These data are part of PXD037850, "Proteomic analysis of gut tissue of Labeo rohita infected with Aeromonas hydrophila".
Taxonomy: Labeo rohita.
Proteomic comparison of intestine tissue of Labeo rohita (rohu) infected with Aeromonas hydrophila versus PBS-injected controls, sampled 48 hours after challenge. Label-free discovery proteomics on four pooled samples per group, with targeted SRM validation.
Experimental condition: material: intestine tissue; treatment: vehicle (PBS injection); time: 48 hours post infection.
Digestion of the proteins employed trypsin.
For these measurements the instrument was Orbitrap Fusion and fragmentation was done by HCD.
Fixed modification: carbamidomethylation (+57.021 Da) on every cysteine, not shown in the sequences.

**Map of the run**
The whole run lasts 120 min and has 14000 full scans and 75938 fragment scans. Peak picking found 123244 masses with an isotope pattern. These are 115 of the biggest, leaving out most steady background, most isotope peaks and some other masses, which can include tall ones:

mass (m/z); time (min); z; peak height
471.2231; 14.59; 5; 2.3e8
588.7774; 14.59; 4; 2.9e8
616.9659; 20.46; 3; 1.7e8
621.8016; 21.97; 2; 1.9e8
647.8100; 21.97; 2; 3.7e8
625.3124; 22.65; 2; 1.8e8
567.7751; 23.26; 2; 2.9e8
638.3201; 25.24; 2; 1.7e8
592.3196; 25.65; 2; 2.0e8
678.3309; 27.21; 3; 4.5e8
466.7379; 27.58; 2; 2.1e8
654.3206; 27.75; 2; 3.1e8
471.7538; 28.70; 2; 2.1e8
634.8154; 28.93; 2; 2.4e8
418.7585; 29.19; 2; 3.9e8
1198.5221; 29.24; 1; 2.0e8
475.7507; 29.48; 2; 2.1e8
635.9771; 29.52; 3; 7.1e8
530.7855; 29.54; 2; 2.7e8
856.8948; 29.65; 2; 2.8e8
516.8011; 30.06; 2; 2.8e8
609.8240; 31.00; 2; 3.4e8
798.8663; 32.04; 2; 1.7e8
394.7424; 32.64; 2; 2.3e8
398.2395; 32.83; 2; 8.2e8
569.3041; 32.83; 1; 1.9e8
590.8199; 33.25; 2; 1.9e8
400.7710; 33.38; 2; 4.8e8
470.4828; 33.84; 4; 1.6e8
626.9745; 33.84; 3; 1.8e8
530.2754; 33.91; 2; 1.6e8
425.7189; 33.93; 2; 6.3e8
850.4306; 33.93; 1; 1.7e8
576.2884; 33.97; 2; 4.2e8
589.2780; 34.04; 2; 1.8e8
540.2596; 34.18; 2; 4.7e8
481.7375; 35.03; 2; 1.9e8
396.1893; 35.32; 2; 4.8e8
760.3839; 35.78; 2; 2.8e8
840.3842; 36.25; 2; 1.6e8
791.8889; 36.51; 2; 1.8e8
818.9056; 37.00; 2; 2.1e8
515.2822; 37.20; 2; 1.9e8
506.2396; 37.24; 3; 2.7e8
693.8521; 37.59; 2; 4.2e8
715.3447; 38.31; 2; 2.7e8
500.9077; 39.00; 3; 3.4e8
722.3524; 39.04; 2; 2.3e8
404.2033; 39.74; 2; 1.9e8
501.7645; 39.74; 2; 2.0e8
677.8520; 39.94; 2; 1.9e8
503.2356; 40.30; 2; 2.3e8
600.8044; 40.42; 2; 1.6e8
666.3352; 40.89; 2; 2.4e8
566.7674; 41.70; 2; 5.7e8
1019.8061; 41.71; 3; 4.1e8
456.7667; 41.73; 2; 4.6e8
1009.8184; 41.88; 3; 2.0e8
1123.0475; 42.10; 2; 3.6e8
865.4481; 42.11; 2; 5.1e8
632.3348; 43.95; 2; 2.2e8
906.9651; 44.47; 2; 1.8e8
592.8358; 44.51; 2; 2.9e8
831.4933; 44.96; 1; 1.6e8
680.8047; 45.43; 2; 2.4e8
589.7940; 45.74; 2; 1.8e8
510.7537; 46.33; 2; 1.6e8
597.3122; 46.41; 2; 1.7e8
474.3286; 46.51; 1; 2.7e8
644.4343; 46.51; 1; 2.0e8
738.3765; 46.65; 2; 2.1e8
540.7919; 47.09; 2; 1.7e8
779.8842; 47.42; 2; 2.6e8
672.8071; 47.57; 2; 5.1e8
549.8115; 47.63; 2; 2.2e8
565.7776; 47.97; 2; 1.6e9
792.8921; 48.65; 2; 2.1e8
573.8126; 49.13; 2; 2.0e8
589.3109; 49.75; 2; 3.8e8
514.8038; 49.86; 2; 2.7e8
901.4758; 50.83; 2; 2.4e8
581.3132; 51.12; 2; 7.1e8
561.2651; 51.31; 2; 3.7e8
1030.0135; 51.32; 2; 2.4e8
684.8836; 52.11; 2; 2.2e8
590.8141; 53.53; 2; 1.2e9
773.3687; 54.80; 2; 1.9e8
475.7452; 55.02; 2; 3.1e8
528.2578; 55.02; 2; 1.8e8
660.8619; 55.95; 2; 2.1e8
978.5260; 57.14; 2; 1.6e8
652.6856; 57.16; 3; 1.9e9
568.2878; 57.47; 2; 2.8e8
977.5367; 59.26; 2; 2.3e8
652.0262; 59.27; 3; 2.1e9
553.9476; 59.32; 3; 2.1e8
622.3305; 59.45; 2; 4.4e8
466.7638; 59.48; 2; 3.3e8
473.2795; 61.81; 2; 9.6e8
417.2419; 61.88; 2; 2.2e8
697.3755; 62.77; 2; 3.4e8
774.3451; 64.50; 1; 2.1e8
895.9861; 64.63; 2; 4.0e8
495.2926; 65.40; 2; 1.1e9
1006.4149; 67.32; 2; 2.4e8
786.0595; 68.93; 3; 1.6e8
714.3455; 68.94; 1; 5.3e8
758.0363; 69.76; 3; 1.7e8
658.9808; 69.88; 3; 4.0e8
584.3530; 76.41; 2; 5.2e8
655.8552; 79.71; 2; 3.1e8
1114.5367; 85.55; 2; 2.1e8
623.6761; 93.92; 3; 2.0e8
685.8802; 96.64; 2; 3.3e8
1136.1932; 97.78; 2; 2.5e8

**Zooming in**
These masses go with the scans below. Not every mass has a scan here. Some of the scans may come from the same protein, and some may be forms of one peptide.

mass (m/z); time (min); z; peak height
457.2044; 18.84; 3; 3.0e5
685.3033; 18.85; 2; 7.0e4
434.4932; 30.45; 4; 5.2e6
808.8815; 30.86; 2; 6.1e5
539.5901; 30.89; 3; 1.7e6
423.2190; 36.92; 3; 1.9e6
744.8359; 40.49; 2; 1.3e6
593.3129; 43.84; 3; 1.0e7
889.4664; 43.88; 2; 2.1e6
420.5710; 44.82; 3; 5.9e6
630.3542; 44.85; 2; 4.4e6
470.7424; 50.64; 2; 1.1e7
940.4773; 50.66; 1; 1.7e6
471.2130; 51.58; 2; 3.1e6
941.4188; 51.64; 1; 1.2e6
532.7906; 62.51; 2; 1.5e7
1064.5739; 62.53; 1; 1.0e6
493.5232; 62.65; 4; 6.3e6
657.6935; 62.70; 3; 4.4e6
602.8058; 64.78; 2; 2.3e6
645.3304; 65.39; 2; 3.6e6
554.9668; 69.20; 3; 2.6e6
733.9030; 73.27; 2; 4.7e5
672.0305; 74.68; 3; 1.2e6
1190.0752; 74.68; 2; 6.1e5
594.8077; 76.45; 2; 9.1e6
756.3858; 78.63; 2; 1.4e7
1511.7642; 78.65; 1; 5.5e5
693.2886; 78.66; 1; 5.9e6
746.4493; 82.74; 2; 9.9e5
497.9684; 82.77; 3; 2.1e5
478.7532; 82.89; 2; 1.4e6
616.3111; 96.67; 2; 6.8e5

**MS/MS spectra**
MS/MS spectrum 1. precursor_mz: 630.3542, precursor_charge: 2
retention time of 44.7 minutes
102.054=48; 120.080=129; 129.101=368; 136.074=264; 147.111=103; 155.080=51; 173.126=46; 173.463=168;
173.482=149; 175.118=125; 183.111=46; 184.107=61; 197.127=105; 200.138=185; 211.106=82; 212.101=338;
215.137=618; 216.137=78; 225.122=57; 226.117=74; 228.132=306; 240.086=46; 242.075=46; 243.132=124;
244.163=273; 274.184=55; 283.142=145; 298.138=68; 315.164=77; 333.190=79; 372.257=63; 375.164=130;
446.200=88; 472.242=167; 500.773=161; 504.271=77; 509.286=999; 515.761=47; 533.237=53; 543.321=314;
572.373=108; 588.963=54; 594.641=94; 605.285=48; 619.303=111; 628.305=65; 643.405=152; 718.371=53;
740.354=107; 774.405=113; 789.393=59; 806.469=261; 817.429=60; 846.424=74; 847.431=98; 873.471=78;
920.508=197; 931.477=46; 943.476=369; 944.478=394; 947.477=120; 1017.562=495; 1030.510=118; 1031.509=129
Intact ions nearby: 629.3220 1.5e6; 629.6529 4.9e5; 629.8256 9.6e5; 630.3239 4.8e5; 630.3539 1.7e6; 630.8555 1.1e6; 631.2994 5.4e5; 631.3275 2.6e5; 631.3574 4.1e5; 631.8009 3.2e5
Leading candidate: EIPNYASLKPK
Match confidence: 0.99
Could also be: none found
Assignments: 102.054: a1+, 129.101: y1-H2O+, 136.074: Y immonium, 147.111: y1+, 215.137: a2+, 225.122: b2-H2O+, 243.132: b2+, 244.163: y2+, 372.257: y3+, 375.164: int. PNY, 446.200: int. PNYA, 500.773: y9-NH3++, 509.286: y9++, 572.373: y5+, 643.405: y6+, 806.469: y7+, 920.508: y8+, 1017.562: y9+
Probably co-isolated: NLSPGAVDTEVR (2+, m/z 629.32): 175.118: y1+, 228.132: b2+, 274.184: y2+, 315.164: b3+, 504.271: y4+, 619.303: y5+, 718.371: y6+, 846.424: y8+, 943.476: y9+, 1030.510: y10+

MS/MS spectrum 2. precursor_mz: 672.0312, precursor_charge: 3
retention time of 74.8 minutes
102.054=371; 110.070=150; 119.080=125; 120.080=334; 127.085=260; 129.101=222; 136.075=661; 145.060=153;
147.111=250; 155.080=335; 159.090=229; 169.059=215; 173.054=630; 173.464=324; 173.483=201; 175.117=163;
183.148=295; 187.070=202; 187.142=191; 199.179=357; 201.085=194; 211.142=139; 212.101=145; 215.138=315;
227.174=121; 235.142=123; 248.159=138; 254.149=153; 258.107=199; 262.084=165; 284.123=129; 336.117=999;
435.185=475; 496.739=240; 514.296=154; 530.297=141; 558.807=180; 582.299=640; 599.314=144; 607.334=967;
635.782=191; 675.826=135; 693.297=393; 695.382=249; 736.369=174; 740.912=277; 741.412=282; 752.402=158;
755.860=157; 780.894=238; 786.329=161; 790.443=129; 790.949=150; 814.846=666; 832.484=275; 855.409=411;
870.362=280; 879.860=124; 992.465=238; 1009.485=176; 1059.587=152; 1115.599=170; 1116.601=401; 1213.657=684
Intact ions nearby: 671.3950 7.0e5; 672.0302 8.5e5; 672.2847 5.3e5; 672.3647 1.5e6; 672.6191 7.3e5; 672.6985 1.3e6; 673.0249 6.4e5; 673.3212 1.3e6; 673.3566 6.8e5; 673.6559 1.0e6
Leading candidate: [Carbamyl]-EYVVGPLPGPLLHHDVTK
Match confidence: 0.90
Could also be: none found
Assignments: 102.054: E immonium, 110.070: H immonium, 127.085: int. GP-CO, 129.101: y1-H2O+, 136.075: Y immonium, 145.060: a1+, 147.111: y1+, 155.080: int. GP, 173.054: b1+, 183.148: int. PL-CO, 199.179: int. LL-CO, 211.142: int. PL, 227.174: int. LL, 248.159: y2+, 254.149: int. VGP, 336.117: b2+, 435.185: b3+, 530.297: y9++, 558.807: y10++, 599.314: y5+, 607.334: y11++, 736.369: y6+, 740.912: y14++, 741.412: y14++ 13C, 790.443: y15++, 790.949: y15++ 13C, 1059.587: y9+, 1116.601: y10+, 1213.657: y11+

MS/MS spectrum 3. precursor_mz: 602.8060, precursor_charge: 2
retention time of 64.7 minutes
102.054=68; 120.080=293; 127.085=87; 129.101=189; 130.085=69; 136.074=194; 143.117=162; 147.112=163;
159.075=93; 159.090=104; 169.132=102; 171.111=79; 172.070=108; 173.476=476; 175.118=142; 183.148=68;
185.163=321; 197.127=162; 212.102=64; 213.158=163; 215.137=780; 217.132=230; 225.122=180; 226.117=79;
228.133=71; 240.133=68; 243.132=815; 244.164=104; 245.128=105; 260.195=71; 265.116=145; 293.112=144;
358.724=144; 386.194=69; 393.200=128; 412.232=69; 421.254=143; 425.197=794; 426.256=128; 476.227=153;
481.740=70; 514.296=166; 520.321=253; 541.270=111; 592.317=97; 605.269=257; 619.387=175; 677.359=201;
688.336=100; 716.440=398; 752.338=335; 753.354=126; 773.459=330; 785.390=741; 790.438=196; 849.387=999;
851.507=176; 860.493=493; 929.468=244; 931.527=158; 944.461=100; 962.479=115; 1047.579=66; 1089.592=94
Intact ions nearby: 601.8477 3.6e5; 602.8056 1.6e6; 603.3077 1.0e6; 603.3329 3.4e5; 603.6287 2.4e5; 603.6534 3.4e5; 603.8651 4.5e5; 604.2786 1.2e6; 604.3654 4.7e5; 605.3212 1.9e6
Leading candidate: ELLPFEGM[Oxidation]PR
Match confidence: 0.99
Could also be: none found
Assignments: 102.054: a1+, 120.080: F immonium, 175.118: y1+, 215.137: a2+, 225.122: b2-H2O+, 243.132: b2+, 393.200: y7-CH4SO++, 412.232: y4-CH4SO+, 425.197: y7++, 476.227: y4+, 481.740: y8++, 541.270: y5-CH4SO+, 605.269: y5+, 688.336: y6-CH4SO+, 752.338: y6+, 785.390: y7-CH4SO+, 849.387: y7+, 944.461: y8-H2O+, 962.479: y8+

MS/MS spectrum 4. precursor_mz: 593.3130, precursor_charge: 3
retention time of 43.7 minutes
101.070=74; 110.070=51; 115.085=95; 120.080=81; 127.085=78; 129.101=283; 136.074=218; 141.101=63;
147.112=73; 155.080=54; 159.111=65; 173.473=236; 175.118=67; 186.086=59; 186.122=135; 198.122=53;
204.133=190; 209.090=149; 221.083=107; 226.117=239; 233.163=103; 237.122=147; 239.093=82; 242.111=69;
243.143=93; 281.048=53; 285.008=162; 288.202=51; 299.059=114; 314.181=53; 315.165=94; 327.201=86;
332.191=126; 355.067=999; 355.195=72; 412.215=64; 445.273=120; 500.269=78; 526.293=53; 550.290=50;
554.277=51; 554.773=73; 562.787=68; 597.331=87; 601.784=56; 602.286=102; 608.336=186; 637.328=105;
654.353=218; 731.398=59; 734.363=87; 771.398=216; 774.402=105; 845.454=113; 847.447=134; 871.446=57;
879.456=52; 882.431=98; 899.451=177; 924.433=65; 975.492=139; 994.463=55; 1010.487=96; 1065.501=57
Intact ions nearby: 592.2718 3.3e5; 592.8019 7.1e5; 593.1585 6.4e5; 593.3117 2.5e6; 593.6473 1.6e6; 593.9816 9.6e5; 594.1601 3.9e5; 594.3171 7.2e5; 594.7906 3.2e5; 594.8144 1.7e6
Leading candidate: NKPSGLGPQQYYLQGK
Match confidence: 0.99
Could also be: none found
Assignments: 101.070: Q immonium, 129.101: y1-H2O+, 136.074: Y immonium, 147.112: y1+, 186.122: y2-H2O+, 204.133: y2+, 226.117: b2-NH3+, 242.111: int. PSG, 243.143: b2+, 314.181: y3-H2O+, 315.165: y3-NH3+, 332.191: y3+, 355.195: int. PSGL, 412.215: int. PSGLG, 445.273: y4+, 554.277: y9-NH3++, 562.787: y9++, 597.331: b6+, 608.336: y5+, 637.328: b7-NH3+, 654.353: b7+, 771.398: y6+, 879.456: b9+, 882.431: y7-NH3+, 899.451: y7+, 1010.487: y8-NH3+

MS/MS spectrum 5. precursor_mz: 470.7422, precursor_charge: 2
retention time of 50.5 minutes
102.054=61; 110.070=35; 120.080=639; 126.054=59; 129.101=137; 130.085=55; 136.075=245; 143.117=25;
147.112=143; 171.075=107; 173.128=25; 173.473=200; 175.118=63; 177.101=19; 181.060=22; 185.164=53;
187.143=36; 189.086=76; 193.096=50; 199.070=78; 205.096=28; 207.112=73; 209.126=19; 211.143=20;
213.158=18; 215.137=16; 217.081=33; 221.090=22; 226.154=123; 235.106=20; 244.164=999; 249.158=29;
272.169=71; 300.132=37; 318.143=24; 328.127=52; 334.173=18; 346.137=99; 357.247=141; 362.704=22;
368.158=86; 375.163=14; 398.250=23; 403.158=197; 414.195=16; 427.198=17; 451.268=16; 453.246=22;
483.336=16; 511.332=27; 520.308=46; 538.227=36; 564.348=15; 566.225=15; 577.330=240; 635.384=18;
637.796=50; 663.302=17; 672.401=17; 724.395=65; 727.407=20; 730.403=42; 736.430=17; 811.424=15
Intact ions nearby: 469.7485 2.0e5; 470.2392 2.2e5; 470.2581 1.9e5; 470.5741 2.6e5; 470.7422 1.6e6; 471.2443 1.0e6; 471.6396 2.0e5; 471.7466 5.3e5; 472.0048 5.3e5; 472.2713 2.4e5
Leading candidate: ESFGYIPK
Match confidence: 0.99
Could also be: none found
Assignments: 102.054: a1+, 120.080: F immonium, 129.101: y1-H2O+, 130.085: y1-NH3+, 136.075: Y immonium, 147.112: y1+, 177.101: int. FG-CO, 189.086: a2+, 193.096: int. GY-CO, 199.070: b2-H2O+, 205.096: int. FG, 207.112: int. SF-CO, 211.143: int. IP, 217.081: b2+, 221.090: int. GY, 226.154: y2-H2O+, 235.106: int. SF, 244.164: y2+, 334.173: int. GYI, 346.137: b3-H2O+, 357.247: y3+, 362.704: y6++, 368.158: int. FGY, 403.158: b4-H2O+, 520.308: y4+, 566.225: b5-H2O+, 577.330: y5+, 724.395: y6+, 811.424: y7+

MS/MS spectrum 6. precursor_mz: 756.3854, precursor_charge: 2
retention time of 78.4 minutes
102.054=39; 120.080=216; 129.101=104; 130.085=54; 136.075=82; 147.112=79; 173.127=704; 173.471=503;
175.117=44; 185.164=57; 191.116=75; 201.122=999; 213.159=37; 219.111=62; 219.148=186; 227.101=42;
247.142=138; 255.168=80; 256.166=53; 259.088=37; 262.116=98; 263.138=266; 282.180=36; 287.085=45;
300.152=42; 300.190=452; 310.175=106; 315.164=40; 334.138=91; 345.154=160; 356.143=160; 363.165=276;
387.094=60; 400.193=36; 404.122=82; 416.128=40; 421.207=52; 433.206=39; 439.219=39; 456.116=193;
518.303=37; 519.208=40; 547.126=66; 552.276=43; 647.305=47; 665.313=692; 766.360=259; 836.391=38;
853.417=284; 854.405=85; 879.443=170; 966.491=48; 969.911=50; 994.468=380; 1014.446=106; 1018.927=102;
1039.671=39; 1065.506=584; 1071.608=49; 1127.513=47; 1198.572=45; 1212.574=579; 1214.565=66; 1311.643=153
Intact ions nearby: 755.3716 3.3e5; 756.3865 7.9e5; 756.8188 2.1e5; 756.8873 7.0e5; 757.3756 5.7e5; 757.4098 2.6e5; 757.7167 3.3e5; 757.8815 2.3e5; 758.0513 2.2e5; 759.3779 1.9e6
Leading candidate: SLVFADLTPEEYK
Match confidence: 0.99
Could also be: none found
Assignments: 102.054: E immonium, 120.080: F immonium, 129.101: y1-H2O+, 130.085: y1-NH3+, 136.075: Y immonium, 147.112: y1+, 173.127: a2+, 185.164: int. LV-CO, 191.116: int. FA-CO, 201.122: b2+, 213.159: int. LV, 219.111: int. FA, 219.148: int. VF-CO, 227.101: int. PE, 247.142: int. VF, 282.180: b3-H2O+, 300.152: int. ADL, 300.190: b3+, 310.175: y2+, 334.138: int. FAD, 356.143: int. PEE, 421.207: y3-H2O+, 433.206: int. VFAD, 439.219: y3+, 519.208: int. PEEY, 647.305: y5-H2O+, 665.313: y5+, 766.360: y6+, 879.443: y7+, 994.468: y8+, 1065.506: y9+, 1212.574: y10+, 1311.643: y11+

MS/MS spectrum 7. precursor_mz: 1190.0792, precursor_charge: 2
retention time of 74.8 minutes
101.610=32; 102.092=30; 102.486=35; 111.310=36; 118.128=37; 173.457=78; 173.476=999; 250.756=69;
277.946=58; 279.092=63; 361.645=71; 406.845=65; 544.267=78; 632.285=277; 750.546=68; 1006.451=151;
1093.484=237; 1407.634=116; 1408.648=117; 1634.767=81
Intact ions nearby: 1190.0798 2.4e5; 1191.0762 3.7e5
Leading candidate: [Acetyl]-TSSTNVIQVTNVSPSSTAEQMR
Match confidence: 0.60
Could also be: none found
Assignments: 632.285: b6+, 1006.451: y9+, 1093.484: y10+, 1407.634: y13+, 1408.648: y13+ 13C, 1634.767: y15+

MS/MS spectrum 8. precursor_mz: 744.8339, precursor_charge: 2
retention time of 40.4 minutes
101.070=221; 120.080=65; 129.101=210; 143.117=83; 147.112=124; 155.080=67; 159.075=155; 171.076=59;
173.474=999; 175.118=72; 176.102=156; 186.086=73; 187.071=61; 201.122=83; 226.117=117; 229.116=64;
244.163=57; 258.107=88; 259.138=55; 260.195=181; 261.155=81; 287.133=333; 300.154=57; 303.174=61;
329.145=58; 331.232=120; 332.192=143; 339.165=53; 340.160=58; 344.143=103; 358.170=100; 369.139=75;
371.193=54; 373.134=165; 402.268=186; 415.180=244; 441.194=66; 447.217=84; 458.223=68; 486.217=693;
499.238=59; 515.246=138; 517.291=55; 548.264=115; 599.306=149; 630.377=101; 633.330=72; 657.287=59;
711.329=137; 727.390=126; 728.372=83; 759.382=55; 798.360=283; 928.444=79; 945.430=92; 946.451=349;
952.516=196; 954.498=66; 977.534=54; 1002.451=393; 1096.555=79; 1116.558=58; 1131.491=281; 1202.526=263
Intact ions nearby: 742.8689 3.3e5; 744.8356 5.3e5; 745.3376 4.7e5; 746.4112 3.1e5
Leading candidate: TGQAEGFSYTDANK
Match confidence: 0.99
Could also be: none found
Assignments: 101.070: Q immonium, 120.080: F immonium, 129.101: y1-H2O+, 147.112: y1+, 159.075: b2+, 258.107: int. AEG, 259.138: a3+, 261.155: y2+, 287.133: b3+, 329.145: int. QAE, 332.192: y3+, 340.160: b4-H2O+, 358.170: b4+, 447.217: y4+, 548.264: y5+, 657.287: y12-NH3++, 711.329: y6+, 798.360: y7+, 945.430: y8+, 1002.451: y9+, 1131.491: y10+, 1202.526: y11+

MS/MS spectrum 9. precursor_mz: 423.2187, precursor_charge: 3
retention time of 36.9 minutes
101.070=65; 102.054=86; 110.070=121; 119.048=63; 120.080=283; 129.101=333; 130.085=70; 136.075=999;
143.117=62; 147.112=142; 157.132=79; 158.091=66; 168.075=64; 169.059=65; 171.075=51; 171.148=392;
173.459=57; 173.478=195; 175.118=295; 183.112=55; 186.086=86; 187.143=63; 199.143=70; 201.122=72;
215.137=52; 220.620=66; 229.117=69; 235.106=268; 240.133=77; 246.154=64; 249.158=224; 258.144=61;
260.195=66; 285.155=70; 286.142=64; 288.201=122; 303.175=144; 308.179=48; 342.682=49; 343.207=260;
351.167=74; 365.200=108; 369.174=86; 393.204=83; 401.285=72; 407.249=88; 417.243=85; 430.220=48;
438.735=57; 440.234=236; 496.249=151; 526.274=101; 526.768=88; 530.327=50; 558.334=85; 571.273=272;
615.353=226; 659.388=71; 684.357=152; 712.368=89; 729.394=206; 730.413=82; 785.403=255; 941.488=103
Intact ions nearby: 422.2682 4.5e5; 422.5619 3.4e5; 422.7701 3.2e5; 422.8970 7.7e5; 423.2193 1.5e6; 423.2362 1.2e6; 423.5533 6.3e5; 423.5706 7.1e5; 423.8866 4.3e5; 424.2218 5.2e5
Leading candidate: YLDFNGSKPAR
Match confidence: 0.99
Could also be: none found
Assignments: 120.080: F immonium, 136.075: Y immonium, 158.091: y1-NH3+, 175.118: y1+, 246.154: y2+, 249.158: a2+, 308.179: y6++, 343.207: y3+, 365.200: y7++, 430.220: y8-NH3++, 438.735: y8++, 496.249: y9++, 558.334: y5+, 615.353: y6+, 712.368: y7-NH3+, 729.394: y7+
Probably co-isolated: VVQGVTLMHGAR (3+, m/z 423.24): 199.143: b2+, 303.175: y3+, 440.234: y4+, 571.273: y5+, 684.357: y6+, 785.403: y7+, 941.488: y9+

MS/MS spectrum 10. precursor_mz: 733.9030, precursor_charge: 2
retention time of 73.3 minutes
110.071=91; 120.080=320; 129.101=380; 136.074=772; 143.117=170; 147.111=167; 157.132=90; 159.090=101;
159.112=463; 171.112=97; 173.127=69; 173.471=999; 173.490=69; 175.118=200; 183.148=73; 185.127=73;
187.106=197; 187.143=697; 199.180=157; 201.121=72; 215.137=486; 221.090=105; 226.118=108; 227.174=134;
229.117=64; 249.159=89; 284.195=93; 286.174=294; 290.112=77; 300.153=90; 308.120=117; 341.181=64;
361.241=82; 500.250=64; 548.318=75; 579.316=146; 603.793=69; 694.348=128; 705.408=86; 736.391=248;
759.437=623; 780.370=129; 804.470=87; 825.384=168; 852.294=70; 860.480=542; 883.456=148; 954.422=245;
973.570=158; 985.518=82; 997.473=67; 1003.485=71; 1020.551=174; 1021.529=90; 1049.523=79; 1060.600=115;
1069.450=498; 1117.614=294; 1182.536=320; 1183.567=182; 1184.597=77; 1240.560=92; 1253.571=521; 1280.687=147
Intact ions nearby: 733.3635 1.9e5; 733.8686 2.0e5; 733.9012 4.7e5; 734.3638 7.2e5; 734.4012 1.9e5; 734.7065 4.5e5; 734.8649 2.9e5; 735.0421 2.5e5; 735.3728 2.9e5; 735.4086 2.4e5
Leading candidate: SVYGSITPGMILTK
Match confidence: 0.99
Could also be: none found
Assignments: 129.101: y1-H2O+, 136.074: Y immonium, 147.111: y1+, 159.112: a2+, 187.106: b2+, 290.112: int. YGS-H2O, 308.120: int. YGS, 361.241: y3+, 759.437: y7+, 860.480: y8+, 973.570: y9+, 1060.600: y10+, 1117.614: y11+, 1280.687: y12+

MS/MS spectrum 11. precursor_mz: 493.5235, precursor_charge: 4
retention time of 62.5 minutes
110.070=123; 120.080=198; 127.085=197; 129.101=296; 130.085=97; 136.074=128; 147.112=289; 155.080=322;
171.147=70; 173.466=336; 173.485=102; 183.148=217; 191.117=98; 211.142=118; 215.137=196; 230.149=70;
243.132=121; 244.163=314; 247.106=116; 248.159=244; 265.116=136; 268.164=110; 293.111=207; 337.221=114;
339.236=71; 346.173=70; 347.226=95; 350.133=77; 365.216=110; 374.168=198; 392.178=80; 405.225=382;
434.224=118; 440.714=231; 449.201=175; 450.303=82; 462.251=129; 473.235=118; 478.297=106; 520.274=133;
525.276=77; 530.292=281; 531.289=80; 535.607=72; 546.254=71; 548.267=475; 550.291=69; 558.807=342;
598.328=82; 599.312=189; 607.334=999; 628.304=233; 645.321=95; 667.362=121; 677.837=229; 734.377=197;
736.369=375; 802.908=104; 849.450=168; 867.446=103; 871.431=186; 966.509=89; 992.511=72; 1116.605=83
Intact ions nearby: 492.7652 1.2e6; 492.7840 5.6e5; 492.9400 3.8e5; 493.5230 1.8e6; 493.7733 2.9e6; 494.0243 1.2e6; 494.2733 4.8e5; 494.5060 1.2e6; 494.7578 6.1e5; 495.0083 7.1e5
Compared with scan 2, the neutral mass is about 43.01 Da lighter. The peaks in common include scan 2's y1+, y2+, y5+, y6+, y9++, y10+, y10++ and y11++. Shifted by that mass: that scan's b2+ to 293.111, b3+ to 392.178.
Leading candidate: EYVVGPLPGPLLHHDVTK
Match confidence: 0.99
Could also be: none found
Assignments: 110.070: H immonium, 127.085: int. GP-CO, 129.101: y1-H2O+, 130.085: y1-NH3+, 136.074: Y immonium, 147.112: y1+, 155.080: int. GP, 183.148: int. PL-CO, 211.142: int. PL, 230.149: y2-H2O+, 248.159: y2+, 265.116: a2+, 268.164: int. GPL, 293.111: b2+, 347.226: y3+, 365.216: int. GPLP, 374.168: b3-H2O+, 392.178: b3+, 405.225: y11+++, 462.251: y4+, 473.235: b4-H2O+, 478.297: int. PGPLL, 520.274: a5+, 530.292: y9++, 548.267: b5+, 550.291: y10-NH3++, 558.807: y10++, 598.328: y11-H2O++, 599.312: y5+, 607.334: y11++, 645.321: b6+, 736.369: y6+, 849.450: y7+, 1116.605: y10+

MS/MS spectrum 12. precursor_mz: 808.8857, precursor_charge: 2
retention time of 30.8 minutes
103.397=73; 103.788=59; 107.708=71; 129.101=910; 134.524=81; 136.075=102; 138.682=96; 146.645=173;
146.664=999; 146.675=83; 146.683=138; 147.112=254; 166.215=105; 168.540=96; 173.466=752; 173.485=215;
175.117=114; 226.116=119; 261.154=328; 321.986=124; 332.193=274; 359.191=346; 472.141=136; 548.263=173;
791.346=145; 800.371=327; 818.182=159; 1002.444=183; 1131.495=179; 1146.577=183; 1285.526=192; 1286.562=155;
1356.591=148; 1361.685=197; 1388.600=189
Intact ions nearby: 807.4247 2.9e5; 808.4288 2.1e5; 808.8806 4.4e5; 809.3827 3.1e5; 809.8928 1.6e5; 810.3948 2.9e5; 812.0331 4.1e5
Relative to scan 8, this peptide measures about 128.10 Da heavier. Shared peaks include that scan's y1+, y2+, y3+, y5+, y9+ and y10+.
Leading candidate: KTGQAEGFSYTDANK
Match confidence: 0.90
Could also be: none found
Assignments: 129.101: y1-H2O+, 136.075: Y immonium, 147.112: y1+, 261.154: y2+, 332.193: y3+, 548.263: y5+, 800.371: precursor-NH3++, 1002.444: y9+, 1131.495: y10+, 1356.591: b13+

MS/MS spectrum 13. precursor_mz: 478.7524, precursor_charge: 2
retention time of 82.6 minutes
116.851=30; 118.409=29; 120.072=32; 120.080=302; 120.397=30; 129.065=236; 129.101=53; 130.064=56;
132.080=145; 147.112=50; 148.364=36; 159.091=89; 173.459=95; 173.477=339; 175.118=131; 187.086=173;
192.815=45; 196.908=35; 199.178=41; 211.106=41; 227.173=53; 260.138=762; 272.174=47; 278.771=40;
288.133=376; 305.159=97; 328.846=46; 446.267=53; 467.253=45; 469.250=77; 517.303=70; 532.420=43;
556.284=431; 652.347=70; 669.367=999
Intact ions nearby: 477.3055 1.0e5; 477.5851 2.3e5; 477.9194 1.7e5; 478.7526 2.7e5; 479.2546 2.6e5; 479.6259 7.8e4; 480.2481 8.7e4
Leading candidate: TWISFFR
Match confidence: 0.95
Could also be: none found
Assignments: 120.080: F immonium, 159.091: W immonium, 175.118: y1+, 260.138: a2+, 288.133: b2+, 305.159: y2-NH3+, 469.250: y3+, 556.284: y4+, 652.347: y5-NH3+, 669.367: y5+

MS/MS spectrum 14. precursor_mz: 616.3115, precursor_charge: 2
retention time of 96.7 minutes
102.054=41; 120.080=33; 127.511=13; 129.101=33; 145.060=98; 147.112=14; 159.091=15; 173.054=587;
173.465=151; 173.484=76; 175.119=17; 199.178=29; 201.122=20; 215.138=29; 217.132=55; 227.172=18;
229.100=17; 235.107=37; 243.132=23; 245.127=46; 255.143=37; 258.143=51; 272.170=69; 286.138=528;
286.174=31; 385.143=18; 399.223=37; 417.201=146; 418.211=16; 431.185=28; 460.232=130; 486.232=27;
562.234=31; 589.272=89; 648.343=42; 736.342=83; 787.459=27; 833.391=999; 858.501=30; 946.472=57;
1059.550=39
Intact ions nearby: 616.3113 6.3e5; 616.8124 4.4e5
Leading candidate: [Carbamyl]-ELLPFEGMPR
Match confidence: 0.90
Could also be: none found
Assignments: 102.054: E immonium, 120.080: F immonium, 145.060: a1+, 173.054: b1+, 175.119: y1+, 199.178: int. LL-CO, 217.132: int. PF-CO, 227.172: int. LL, 229.100: int. MP, 245.127: int. PF, 255.143: y2-NH3+, 258.143: a2+, 272.170: y2+, 286.138: b2+, 399.223: b3+, 417.201: y7++, 460.232: y4+, 562.234: int. PFEGM, 589.272: y5+, 736.342: y6+, 833.391: y7+, 946.472: y8+, 1059.550: y9+

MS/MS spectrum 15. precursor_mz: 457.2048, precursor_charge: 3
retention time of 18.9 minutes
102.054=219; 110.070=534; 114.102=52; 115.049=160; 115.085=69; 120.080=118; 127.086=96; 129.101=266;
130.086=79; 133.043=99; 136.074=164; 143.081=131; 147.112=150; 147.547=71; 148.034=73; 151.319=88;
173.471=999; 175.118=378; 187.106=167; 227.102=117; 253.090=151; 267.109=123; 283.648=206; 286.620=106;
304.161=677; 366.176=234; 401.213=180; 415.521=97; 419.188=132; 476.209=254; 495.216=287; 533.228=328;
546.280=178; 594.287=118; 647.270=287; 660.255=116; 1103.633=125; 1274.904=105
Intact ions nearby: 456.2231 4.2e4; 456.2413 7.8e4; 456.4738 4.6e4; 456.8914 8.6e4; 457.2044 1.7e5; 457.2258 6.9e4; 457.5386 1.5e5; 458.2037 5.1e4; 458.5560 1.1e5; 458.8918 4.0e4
Leading candidate: LDHEVEGGGGDER
Match confidence: 0.99
Could also be: none found
Assignments: 102.054: E immonium, 110.070: H immonium, 115.049: int. GG, 175.118: y1+, 253.090: int. DH, 267.109: int. HE, 304.161: y2+, 366.176: b3+, 419.188: y3+, 476.209: y4+, 495.216: b4+, 533.228: y5+, 594.287: b5+, 647.270: y7+

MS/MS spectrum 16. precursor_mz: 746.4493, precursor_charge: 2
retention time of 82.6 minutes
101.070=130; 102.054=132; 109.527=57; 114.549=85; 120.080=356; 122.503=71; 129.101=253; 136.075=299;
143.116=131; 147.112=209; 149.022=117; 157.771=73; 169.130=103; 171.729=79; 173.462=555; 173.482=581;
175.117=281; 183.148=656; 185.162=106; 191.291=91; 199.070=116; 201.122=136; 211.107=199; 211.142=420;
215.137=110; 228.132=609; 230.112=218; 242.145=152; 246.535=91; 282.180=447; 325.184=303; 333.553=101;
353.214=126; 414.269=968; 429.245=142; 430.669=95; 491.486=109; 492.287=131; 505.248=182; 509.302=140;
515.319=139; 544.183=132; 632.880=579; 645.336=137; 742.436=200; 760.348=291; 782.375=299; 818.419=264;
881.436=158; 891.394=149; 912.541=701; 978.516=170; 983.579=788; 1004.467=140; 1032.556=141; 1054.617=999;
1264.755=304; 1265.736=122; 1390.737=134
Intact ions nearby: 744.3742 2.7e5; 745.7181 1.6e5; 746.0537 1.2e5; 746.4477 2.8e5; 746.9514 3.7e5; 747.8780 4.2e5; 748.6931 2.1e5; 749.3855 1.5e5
Leading candidate: LNPLAAGLNLTPGLK
Match confidence: 0.99
Could also be: none found
Assignments: 129.101: y1-H2O+, 147.112: y1+, 183.148: int. PL-CO, 211.107: b2-NH3+, 211.142: int. PL, 215.137: int. LT, 228.132: b2+, 282.180: int. PLA, 325.184: b3+, 353.214: int. PLAA, 414.269: y4+, 509.302: b5+, 515.319: y5+, 632.880: y13++, 742.436: y7+, 912.541: y9+, 983.579: y10+, 1054.617: y11+, 1264.755: y13+

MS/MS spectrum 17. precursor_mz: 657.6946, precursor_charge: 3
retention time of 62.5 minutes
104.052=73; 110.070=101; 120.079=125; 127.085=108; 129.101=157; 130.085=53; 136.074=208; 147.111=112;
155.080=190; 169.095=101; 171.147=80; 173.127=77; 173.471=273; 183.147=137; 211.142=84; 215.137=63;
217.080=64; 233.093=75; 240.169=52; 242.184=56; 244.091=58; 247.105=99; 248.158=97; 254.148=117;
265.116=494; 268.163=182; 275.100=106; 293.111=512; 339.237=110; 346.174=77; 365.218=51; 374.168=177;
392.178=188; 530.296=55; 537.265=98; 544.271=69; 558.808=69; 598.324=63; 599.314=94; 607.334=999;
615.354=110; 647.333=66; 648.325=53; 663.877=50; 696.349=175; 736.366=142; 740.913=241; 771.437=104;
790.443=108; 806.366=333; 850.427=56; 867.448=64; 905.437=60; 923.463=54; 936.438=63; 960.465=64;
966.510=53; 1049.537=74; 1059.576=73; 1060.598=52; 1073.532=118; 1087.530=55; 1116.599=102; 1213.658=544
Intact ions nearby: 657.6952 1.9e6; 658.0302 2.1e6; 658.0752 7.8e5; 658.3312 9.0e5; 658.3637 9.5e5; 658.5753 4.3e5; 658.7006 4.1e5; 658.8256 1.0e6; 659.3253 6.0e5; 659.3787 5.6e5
Same neutral mass as scan 11, at another charge and at about the same time. Recurring here: that scan's y1+, y2+, y5+, y6+, y9++, y10+, y10++ and y11++.
Leading candidate: EYVVGPLPGPLLHHDVTK
Match confidence: 0.99
Could also be: none found
Assignments: 110.070: H immonium, 127.085: int. GP-CO, 129.101: y1-H2O+, 130.085: y1-NH3+, 136.074: Y immonium, 147.111: y1+, 155.080: int. GP, 183.147: int. PL-CO, 211.142: int. PL, 248.158: y2+, 254.148: int. VGP, 265.116: a2+, 268.163: int. GPL, 275.100: b2-H2O+, 293.111: b2+, 365.218: int. GPLP, 374.168: b3-H2O+, 392.178: b3+, 530.296: y9++, 558.808: y10++, 598.324: y11-H2O++, 599.314: y5+, 607.334: y11++, 615.354: int. PGPLLH, 663.877: y12++, 736.366: y6+, 740.913: y14++, 790.443: y15++, 1059.576: y9+, 1116.599: y10+, 1213.658: y11+

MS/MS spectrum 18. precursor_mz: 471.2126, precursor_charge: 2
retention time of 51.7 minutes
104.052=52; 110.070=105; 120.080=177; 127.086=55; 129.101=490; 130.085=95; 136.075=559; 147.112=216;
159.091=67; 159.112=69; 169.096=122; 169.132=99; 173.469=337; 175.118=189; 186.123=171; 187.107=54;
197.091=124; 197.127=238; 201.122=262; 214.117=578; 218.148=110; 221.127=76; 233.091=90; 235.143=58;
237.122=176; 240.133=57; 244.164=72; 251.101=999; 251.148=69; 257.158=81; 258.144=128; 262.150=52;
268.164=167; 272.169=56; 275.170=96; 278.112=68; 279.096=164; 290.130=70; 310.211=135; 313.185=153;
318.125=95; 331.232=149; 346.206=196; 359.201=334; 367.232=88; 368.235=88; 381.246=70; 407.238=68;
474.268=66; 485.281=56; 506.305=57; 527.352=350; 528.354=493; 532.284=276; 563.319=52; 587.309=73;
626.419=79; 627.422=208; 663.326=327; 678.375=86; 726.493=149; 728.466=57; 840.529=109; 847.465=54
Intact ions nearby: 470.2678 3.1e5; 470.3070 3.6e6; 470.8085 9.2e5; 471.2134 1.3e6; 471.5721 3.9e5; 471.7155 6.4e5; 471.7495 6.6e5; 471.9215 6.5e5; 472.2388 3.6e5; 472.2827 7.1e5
Leading candidate: DYMWAQK
Match confidence: 0.99
Could also be: none found
Assignments: 104.052: M immonium, 129.101: y1-H2O+, 130.085: y1-NH3+, 136.075: Y immonium, 147.112: y1+, 159.091: W immonium, 251.101: a2+, 257.158: y2-H2O+, 258.144: y2-NH3+, 275.170: y2+, 279.096: b2+, 346.206: y3+, 532.284: y4+, 663.326: y5+
Probably co-isolated: VNVVPVIAK (2+, m/z 469.81): 214.117: b2+, 218.148: y2+, 313.185: b3+, 331.232: y3+, 527.352: y5+, 626.419: y6+

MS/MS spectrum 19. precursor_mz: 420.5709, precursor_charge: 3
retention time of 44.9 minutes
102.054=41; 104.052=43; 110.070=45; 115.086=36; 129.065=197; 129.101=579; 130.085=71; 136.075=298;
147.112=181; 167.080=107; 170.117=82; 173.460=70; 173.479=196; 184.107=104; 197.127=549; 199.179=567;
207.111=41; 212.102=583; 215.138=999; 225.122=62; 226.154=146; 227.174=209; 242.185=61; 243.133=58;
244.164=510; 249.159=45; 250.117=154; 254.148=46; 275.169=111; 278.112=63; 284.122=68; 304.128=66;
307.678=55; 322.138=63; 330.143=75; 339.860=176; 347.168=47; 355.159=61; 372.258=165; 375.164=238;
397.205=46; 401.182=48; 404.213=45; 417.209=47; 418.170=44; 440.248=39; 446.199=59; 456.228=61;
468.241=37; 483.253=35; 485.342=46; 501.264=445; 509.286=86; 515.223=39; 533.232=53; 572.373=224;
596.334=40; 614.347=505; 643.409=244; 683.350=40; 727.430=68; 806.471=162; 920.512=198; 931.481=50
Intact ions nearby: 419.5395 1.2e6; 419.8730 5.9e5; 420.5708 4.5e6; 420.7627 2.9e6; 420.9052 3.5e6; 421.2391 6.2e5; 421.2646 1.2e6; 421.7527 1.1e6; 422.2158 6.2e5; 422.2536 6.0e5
The same neutral mass as scan 1, at another charge and at about the same time. Recurring here: that scan's y1+, y2+, y3+, y5+, y6+, y7+, y8+ and y9++.
Leading candidate: EIPNYASLKPK
Match confidence: 0.99
Could also be: none found
Assignments: 102.054: a1+, 129.101: y1-H2O+, 130.085: y1-NH3+, 136.075: Y immonium, 147.112: y1+, 215.138: a2+, 225.122: b2-H2O+, 226.154: y2-H2O+, 243.133: b2+, 244.164: y2+, 304.128: int. YAS-H2O, 322.138: int. YAS, 339.860: y9+++, 372.258: y3+, 375.164: int. PNY, 446.199: int. PNYA, 485.342: y4+, 509.286: y9++, 533.232: int. PNYAS, 572.373: y5+, 643.409: y6+, 806.471: y7+, 920.512: y8+
Probably co-isolated: LILPEGAK (2+, m/z 420.76): 227.174: b2+, 275.169: y3+, 404.213: y4+, 501.264: y5+, 614.347: y6+, 727.430: y7+

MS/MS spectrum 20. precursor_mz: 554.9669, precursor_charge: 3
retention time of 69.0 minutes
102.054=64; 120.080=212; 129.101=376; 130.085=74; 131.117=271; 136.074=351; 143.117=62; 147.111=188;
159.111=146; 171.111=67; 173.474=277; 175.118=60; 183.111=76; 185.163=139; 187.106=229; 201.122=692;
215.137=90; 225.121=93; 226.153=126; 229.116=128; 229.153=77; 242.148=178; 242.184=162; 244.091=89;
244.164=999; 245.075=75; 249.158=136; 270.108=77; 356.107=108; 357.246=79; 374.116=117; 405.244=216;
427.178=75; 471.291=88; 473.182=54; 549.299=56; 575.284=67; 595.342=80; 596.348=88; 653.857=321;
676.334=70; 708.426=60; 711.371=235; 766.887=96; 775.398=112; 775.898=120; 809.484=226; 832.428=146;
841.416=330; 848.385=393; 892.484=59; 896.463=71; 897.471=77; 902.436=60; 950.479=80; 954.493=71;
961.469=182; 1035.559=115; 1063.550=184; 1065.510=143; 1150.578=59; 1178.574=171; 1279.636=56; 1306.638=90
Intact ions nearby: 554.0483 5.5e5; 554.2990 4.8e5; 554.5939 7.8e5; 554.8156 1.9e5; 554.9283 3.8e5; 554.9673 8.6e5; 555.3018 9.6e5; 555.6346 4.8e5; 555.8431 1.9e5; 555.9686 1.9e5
Relative to scan 5, this peptide measures about 722.41 Da heavier. Shared peaks include scan 5's y1+, y2+ and y3+.
Leading candidate: LQDPLRESFGYIPK
Match confidence: 0.90
Could also be: none found
Assignments: 102.054: E immonium, 120.080: F immonium, 129.101: y1-H2O+, 130.085: y1-NH3+, 136.074: Y immonium, 147.111: y1+, 225.121: b2-NH3+, 226.153: y2-H2O+, 242.148: b2+, 244.164: y2+, 357.246: y3+, 549.299: b5-H2O+, 653.857: y11++, 711.371: y12++, 766.887: y13-NH3++, 775.398: y13++, 775.898: y13++ 13C, 1306.638: b11+

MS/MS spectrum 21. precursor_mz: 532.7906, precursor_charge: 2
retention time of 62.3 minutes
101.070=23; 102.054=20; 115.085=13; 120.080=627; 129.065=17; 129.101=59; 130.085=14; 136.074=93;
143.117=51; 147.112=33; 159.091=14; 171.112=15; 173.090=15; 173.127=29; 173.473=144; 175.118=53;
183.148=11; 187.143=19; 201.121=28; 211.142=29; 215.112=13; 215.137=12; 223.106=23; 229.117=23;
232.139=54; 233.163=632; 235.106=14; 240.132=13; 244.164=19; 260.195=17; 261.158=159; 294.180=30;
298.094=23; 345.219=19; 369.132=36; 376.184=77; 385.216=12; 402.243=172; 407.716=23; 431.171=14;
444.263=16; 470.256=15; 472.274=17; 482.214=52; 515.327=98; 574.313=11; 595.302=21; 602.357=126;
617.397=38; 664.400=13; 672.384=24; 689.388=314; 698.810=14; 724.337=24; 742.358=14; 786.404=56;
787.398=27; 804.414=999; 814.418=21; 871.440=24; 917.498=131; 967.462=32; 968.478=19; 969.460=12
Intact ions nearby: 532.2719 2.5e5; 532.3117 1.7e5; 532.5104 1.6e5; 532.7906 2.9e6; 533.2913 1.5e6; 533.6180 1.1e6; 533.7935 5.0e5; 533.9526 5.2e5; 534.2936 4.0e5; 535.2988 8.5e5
Leading candidate: FLDSSIGIGR
Match confidence: 0.99
Could also be: none found
Assignments: 120.080: F immonium, 143.117: int. IG-CO, 171.112: int. IG, 173.127: int. SI-CO, 175.118: y1+, 201.121: int. SI, 215.112: y2-NH3+, 229.117: int. LD, 232.139: y2+, 233.163: a2+, 261.158: b2+, 345.219: y3+, 376.184: b3+, 385.216: y4-NH3+, 402.243: y4+, 515.327: y5+, 602.357: y6+, 689.388: y7+, 786.404: y8-H2O+, 804.414: y8+, 917.498: y9+
Probably co-isolated: CHAIIEEQPLIFK (3+, m/z 533.29): 147.112: y1+, 294.180: y2+, 298.094: b2+, 369.132: b3+, 482.214: b4+, 595.302: b5+, 617.397: y5+, 724.337: b6+

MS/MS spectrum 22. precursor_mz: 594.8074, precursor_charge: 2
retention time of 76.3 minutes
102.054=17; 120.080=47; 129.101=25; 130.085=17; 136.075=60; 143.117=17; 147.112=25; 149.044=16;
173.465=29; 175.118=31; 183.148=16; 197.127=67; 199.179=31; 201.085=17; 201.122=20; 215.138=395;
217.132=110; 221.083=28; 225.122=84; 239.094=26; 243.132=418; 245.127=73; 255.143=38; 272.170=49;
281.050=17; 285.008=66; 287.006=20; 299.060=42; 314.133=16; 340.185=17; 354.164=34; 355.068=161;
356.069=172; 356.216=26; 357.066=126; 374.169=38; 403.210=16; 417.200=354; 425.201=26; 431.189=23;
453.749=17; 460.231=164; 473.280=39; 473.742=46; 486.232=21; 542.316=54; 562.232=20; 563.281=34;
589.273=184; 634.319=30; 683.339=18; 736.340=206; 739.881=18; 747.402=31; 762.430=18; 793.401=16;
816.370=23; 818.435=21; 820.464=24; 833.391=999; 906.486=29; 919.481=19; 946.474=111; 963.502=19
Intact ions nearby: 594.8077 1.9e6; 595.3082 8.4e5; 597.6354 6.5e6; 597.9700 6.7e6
Against scan 3, this peptide measures about 16.00 Da lighter. Shared peaks include that scan's b2+ and y1+. Shifted by that mass, divided by the ion's charge: scan 3's y4+ to 460.231, y5+ to 589.273, y6+ to 736.340, y7+ to 833.391, y7++ to 417.200.
Leading candidate: ELLPFEGMPR
Match confidence: 0.99
Could also be: none found
Assignments: 102.054: a1+, 120.080: F immonium, 175.118: y1+, 215.138: a2+, 217.132: int. PF-CO, 225.122: b2-H2O+, 243.132: b2+, 245.127: int. PF, 255.143: y2-NH3+, 272.170: y2+, 356.216: b3+, 374.169: int. PFE, 403.210: y3+, 417.200: y7++, 431.189: int. PFEG, 460.231: y4+, 473.742: y8++, 562.232: int. PFEGM, 589.273: y5+, 736.340: y6+, 816.370: y7-NH3+, 833.391: y7+, 946.474: y8+

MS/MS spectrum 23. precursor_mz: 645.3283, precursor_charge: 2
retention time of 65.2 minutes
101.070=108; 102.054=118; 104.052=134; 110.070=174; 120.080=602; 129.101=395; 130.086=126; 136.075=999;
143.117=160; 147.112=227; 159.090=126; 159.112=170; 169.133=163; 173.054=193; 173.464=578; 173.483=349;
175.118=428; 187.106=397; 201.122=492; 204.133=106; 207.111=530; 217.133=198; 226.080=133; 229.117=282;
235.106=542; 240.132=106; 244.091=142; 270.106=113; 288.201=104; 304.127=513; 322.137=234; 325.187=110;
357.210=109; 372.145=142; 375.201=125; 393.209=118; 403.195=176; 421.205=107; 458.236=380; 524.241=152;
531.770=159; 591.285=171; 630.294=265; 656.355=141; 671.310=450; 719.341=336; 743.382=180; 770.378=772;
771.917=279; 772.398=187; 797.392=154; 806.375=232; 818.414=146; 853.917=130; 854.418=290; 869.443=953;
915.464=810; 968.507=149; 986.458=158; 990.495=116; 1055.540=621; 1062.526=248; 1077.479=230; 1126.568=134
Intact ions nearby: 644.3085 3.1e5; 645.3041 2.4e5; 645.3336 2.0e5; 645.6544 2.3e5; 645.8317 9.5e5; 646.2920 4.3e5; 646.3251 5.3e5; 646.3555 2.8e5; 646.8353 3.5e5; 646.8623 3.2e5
Leading candidate: YASVVVFYGER
Match confidence: 0.99
Could also be: none found
Assignments: 102.054: E immonium, 120.080: F immonium, 136.075: Y immonium, 159.112: int. SV-CO, 175.118: y1+, 187.106: int. SV, 207.111: a2+, 235.106: b2+, 304.127: b3-H2O+, 322.137: b3+, 357.210: int. ASVV, 393.209: a4+, 403.195: b4-H2O+, 421.205: b4+, 524.241: y4+, 671.310: y5+, 770.378: y6+, 869.443: y7+, 968.507: y8+, 1055.540: y9+

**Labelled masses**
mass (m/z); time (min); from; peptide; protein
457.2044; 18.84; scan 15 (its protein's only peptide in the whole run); LDHEVEGGGGDER; Dedicator of cytokinesis protein 2 (A0ABQ8M2N4) (rests on one peptide)
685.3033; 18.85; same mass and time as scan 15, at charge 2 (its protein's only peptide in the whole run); LDHEVEGGGGDER; Dedicator of cytokinesis protein 2 (A0ABQ8M2N4) (rests on one peptide)
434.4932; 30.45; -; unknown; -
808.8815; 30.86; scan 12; KTGQAEGFSYTDANK; Carboxylesterase notum2-like protein (A0A498NP51)
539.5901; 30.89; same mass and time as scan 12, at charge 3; KTGQAEGFSYTDANK; Carboxylesterase notum2-like protein (A0A498NP51)
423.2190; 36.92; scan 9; YLDFNGSKPAR; Amine oxidase (A0A498NNS7)
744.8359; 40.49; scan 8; TGQAEGFSYTDANK; Carboxylesterase notum2-like protein (A0A498NP51)
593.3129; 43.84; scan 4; NKPSGLGPQQYYLQGK; Amine oxidase (A0A498NNS7)
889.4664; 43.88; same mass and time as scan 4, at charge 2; NKPSGLGPQQYYLQGK; Amine oxidase (A0A498NNS7)
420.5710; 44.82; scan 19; EIPNYASLKPK; Amine oxidase (A0A498NNS7)
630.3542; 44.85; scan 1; EIPNYASLKPK; Amine oxidase (A0A498NNS7)
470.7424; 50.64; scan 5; ESFGYIPK; Amine oxidase (A0A498NNS7)
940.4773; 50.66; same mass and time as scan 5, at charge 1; ESFGYIPK; Amine oxidase (A0A498NNS7)
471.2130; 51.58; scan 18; DYMWAQK; Amine oxidase (A0A498NNS7)
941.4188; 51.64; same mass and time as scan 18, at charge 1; DYMWAQK; Amine oxidase (A0A498NNS7)
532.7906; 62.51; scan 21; FLDSSIGIGR; Amine oxidase (A0A498NNS7)
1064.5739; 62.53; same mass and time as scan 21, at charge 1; FLDSSIGIGR; Amine oxidase (A0A498NNS7)
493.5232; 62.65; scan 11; EYVVGPLPGPLLHHDVTK; Amine oxidase (A0A498NNS7)
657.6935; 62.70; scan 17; EYVVGPLPGPLLHHDVTK; Amine oxidase (A0A498NNS7)
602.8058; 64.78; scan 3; ELLPFEGM[Oxidation]PR; Amine oxidase (A0A498NNS7)
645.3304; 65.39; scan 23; YASVVVFYGER; Amine oxidase (A0A498NNS7)
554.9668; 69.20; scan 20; LQDPLRESFGYIPK; Amine oxidase (A0A498NNS7)
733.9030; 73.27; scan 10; SVYGSITPGMILTK; Amine oxidase (A0A498NNS7)
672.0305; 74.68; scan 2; [Carbamyl]-EYVVGPLPGPLLHHDVTK; Amine oxidase (A0A498NNS7)
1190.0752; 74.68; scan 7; [Acetyl]-TSSTNVIQVTNVSPSSTAEQMR (uncertain); Serine arginine-rich splicing factor 11 (A0A498MNI0), if the peptide is right
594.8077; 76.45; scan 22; ELLPFEGMPR; Amine oxidase (A0A498NNS7)
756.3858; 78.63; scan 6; SLVFADLTPEEYK; Amine oxidase (A0A498NNS7)
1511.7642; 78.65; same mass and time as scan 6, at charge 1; SLVFADLTPEEYK; Amine oxidase (A0A498NNS7)
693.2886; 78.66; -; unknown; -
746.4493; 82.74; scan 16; LNPLAAGLNLTPGLK; Serine arginine-rich splicing factor 11 (A0A498MNI0)
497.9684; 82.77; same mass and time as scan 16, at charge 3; LNPLAAGLNLTPGLK; Serine arginine-rich splicing factor 11 (A0A498MNI0)
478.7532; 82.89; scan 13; TWISFFR; Amine oxidase (A0A498NNS7)
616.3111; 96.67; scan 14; [Carbamyl]-ELLPFEGMPR; Amine oxidase (A0A498NNS7)

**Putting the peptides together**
- Scans 1, 2, 3, 4, 5, 6, 9, 10, 11, 13, 14, 17, 18, 19, 20, 21, 22 and 23: 13 peptides of Amine oxidase (ROHU_015415, A0A498NNS7). These scans cover residues 16-28, 32-38, 71-92, 97-114, 148-161, 164-173, 182-188, 248-274 and 323-346 of its 719 residues.
- Scans 8 and 12: 2 peptides of Carboxylesterase notum2-like protein (ROHU_015559, A0A498NP51). These scans cover residues 825-839 of its 889 residues.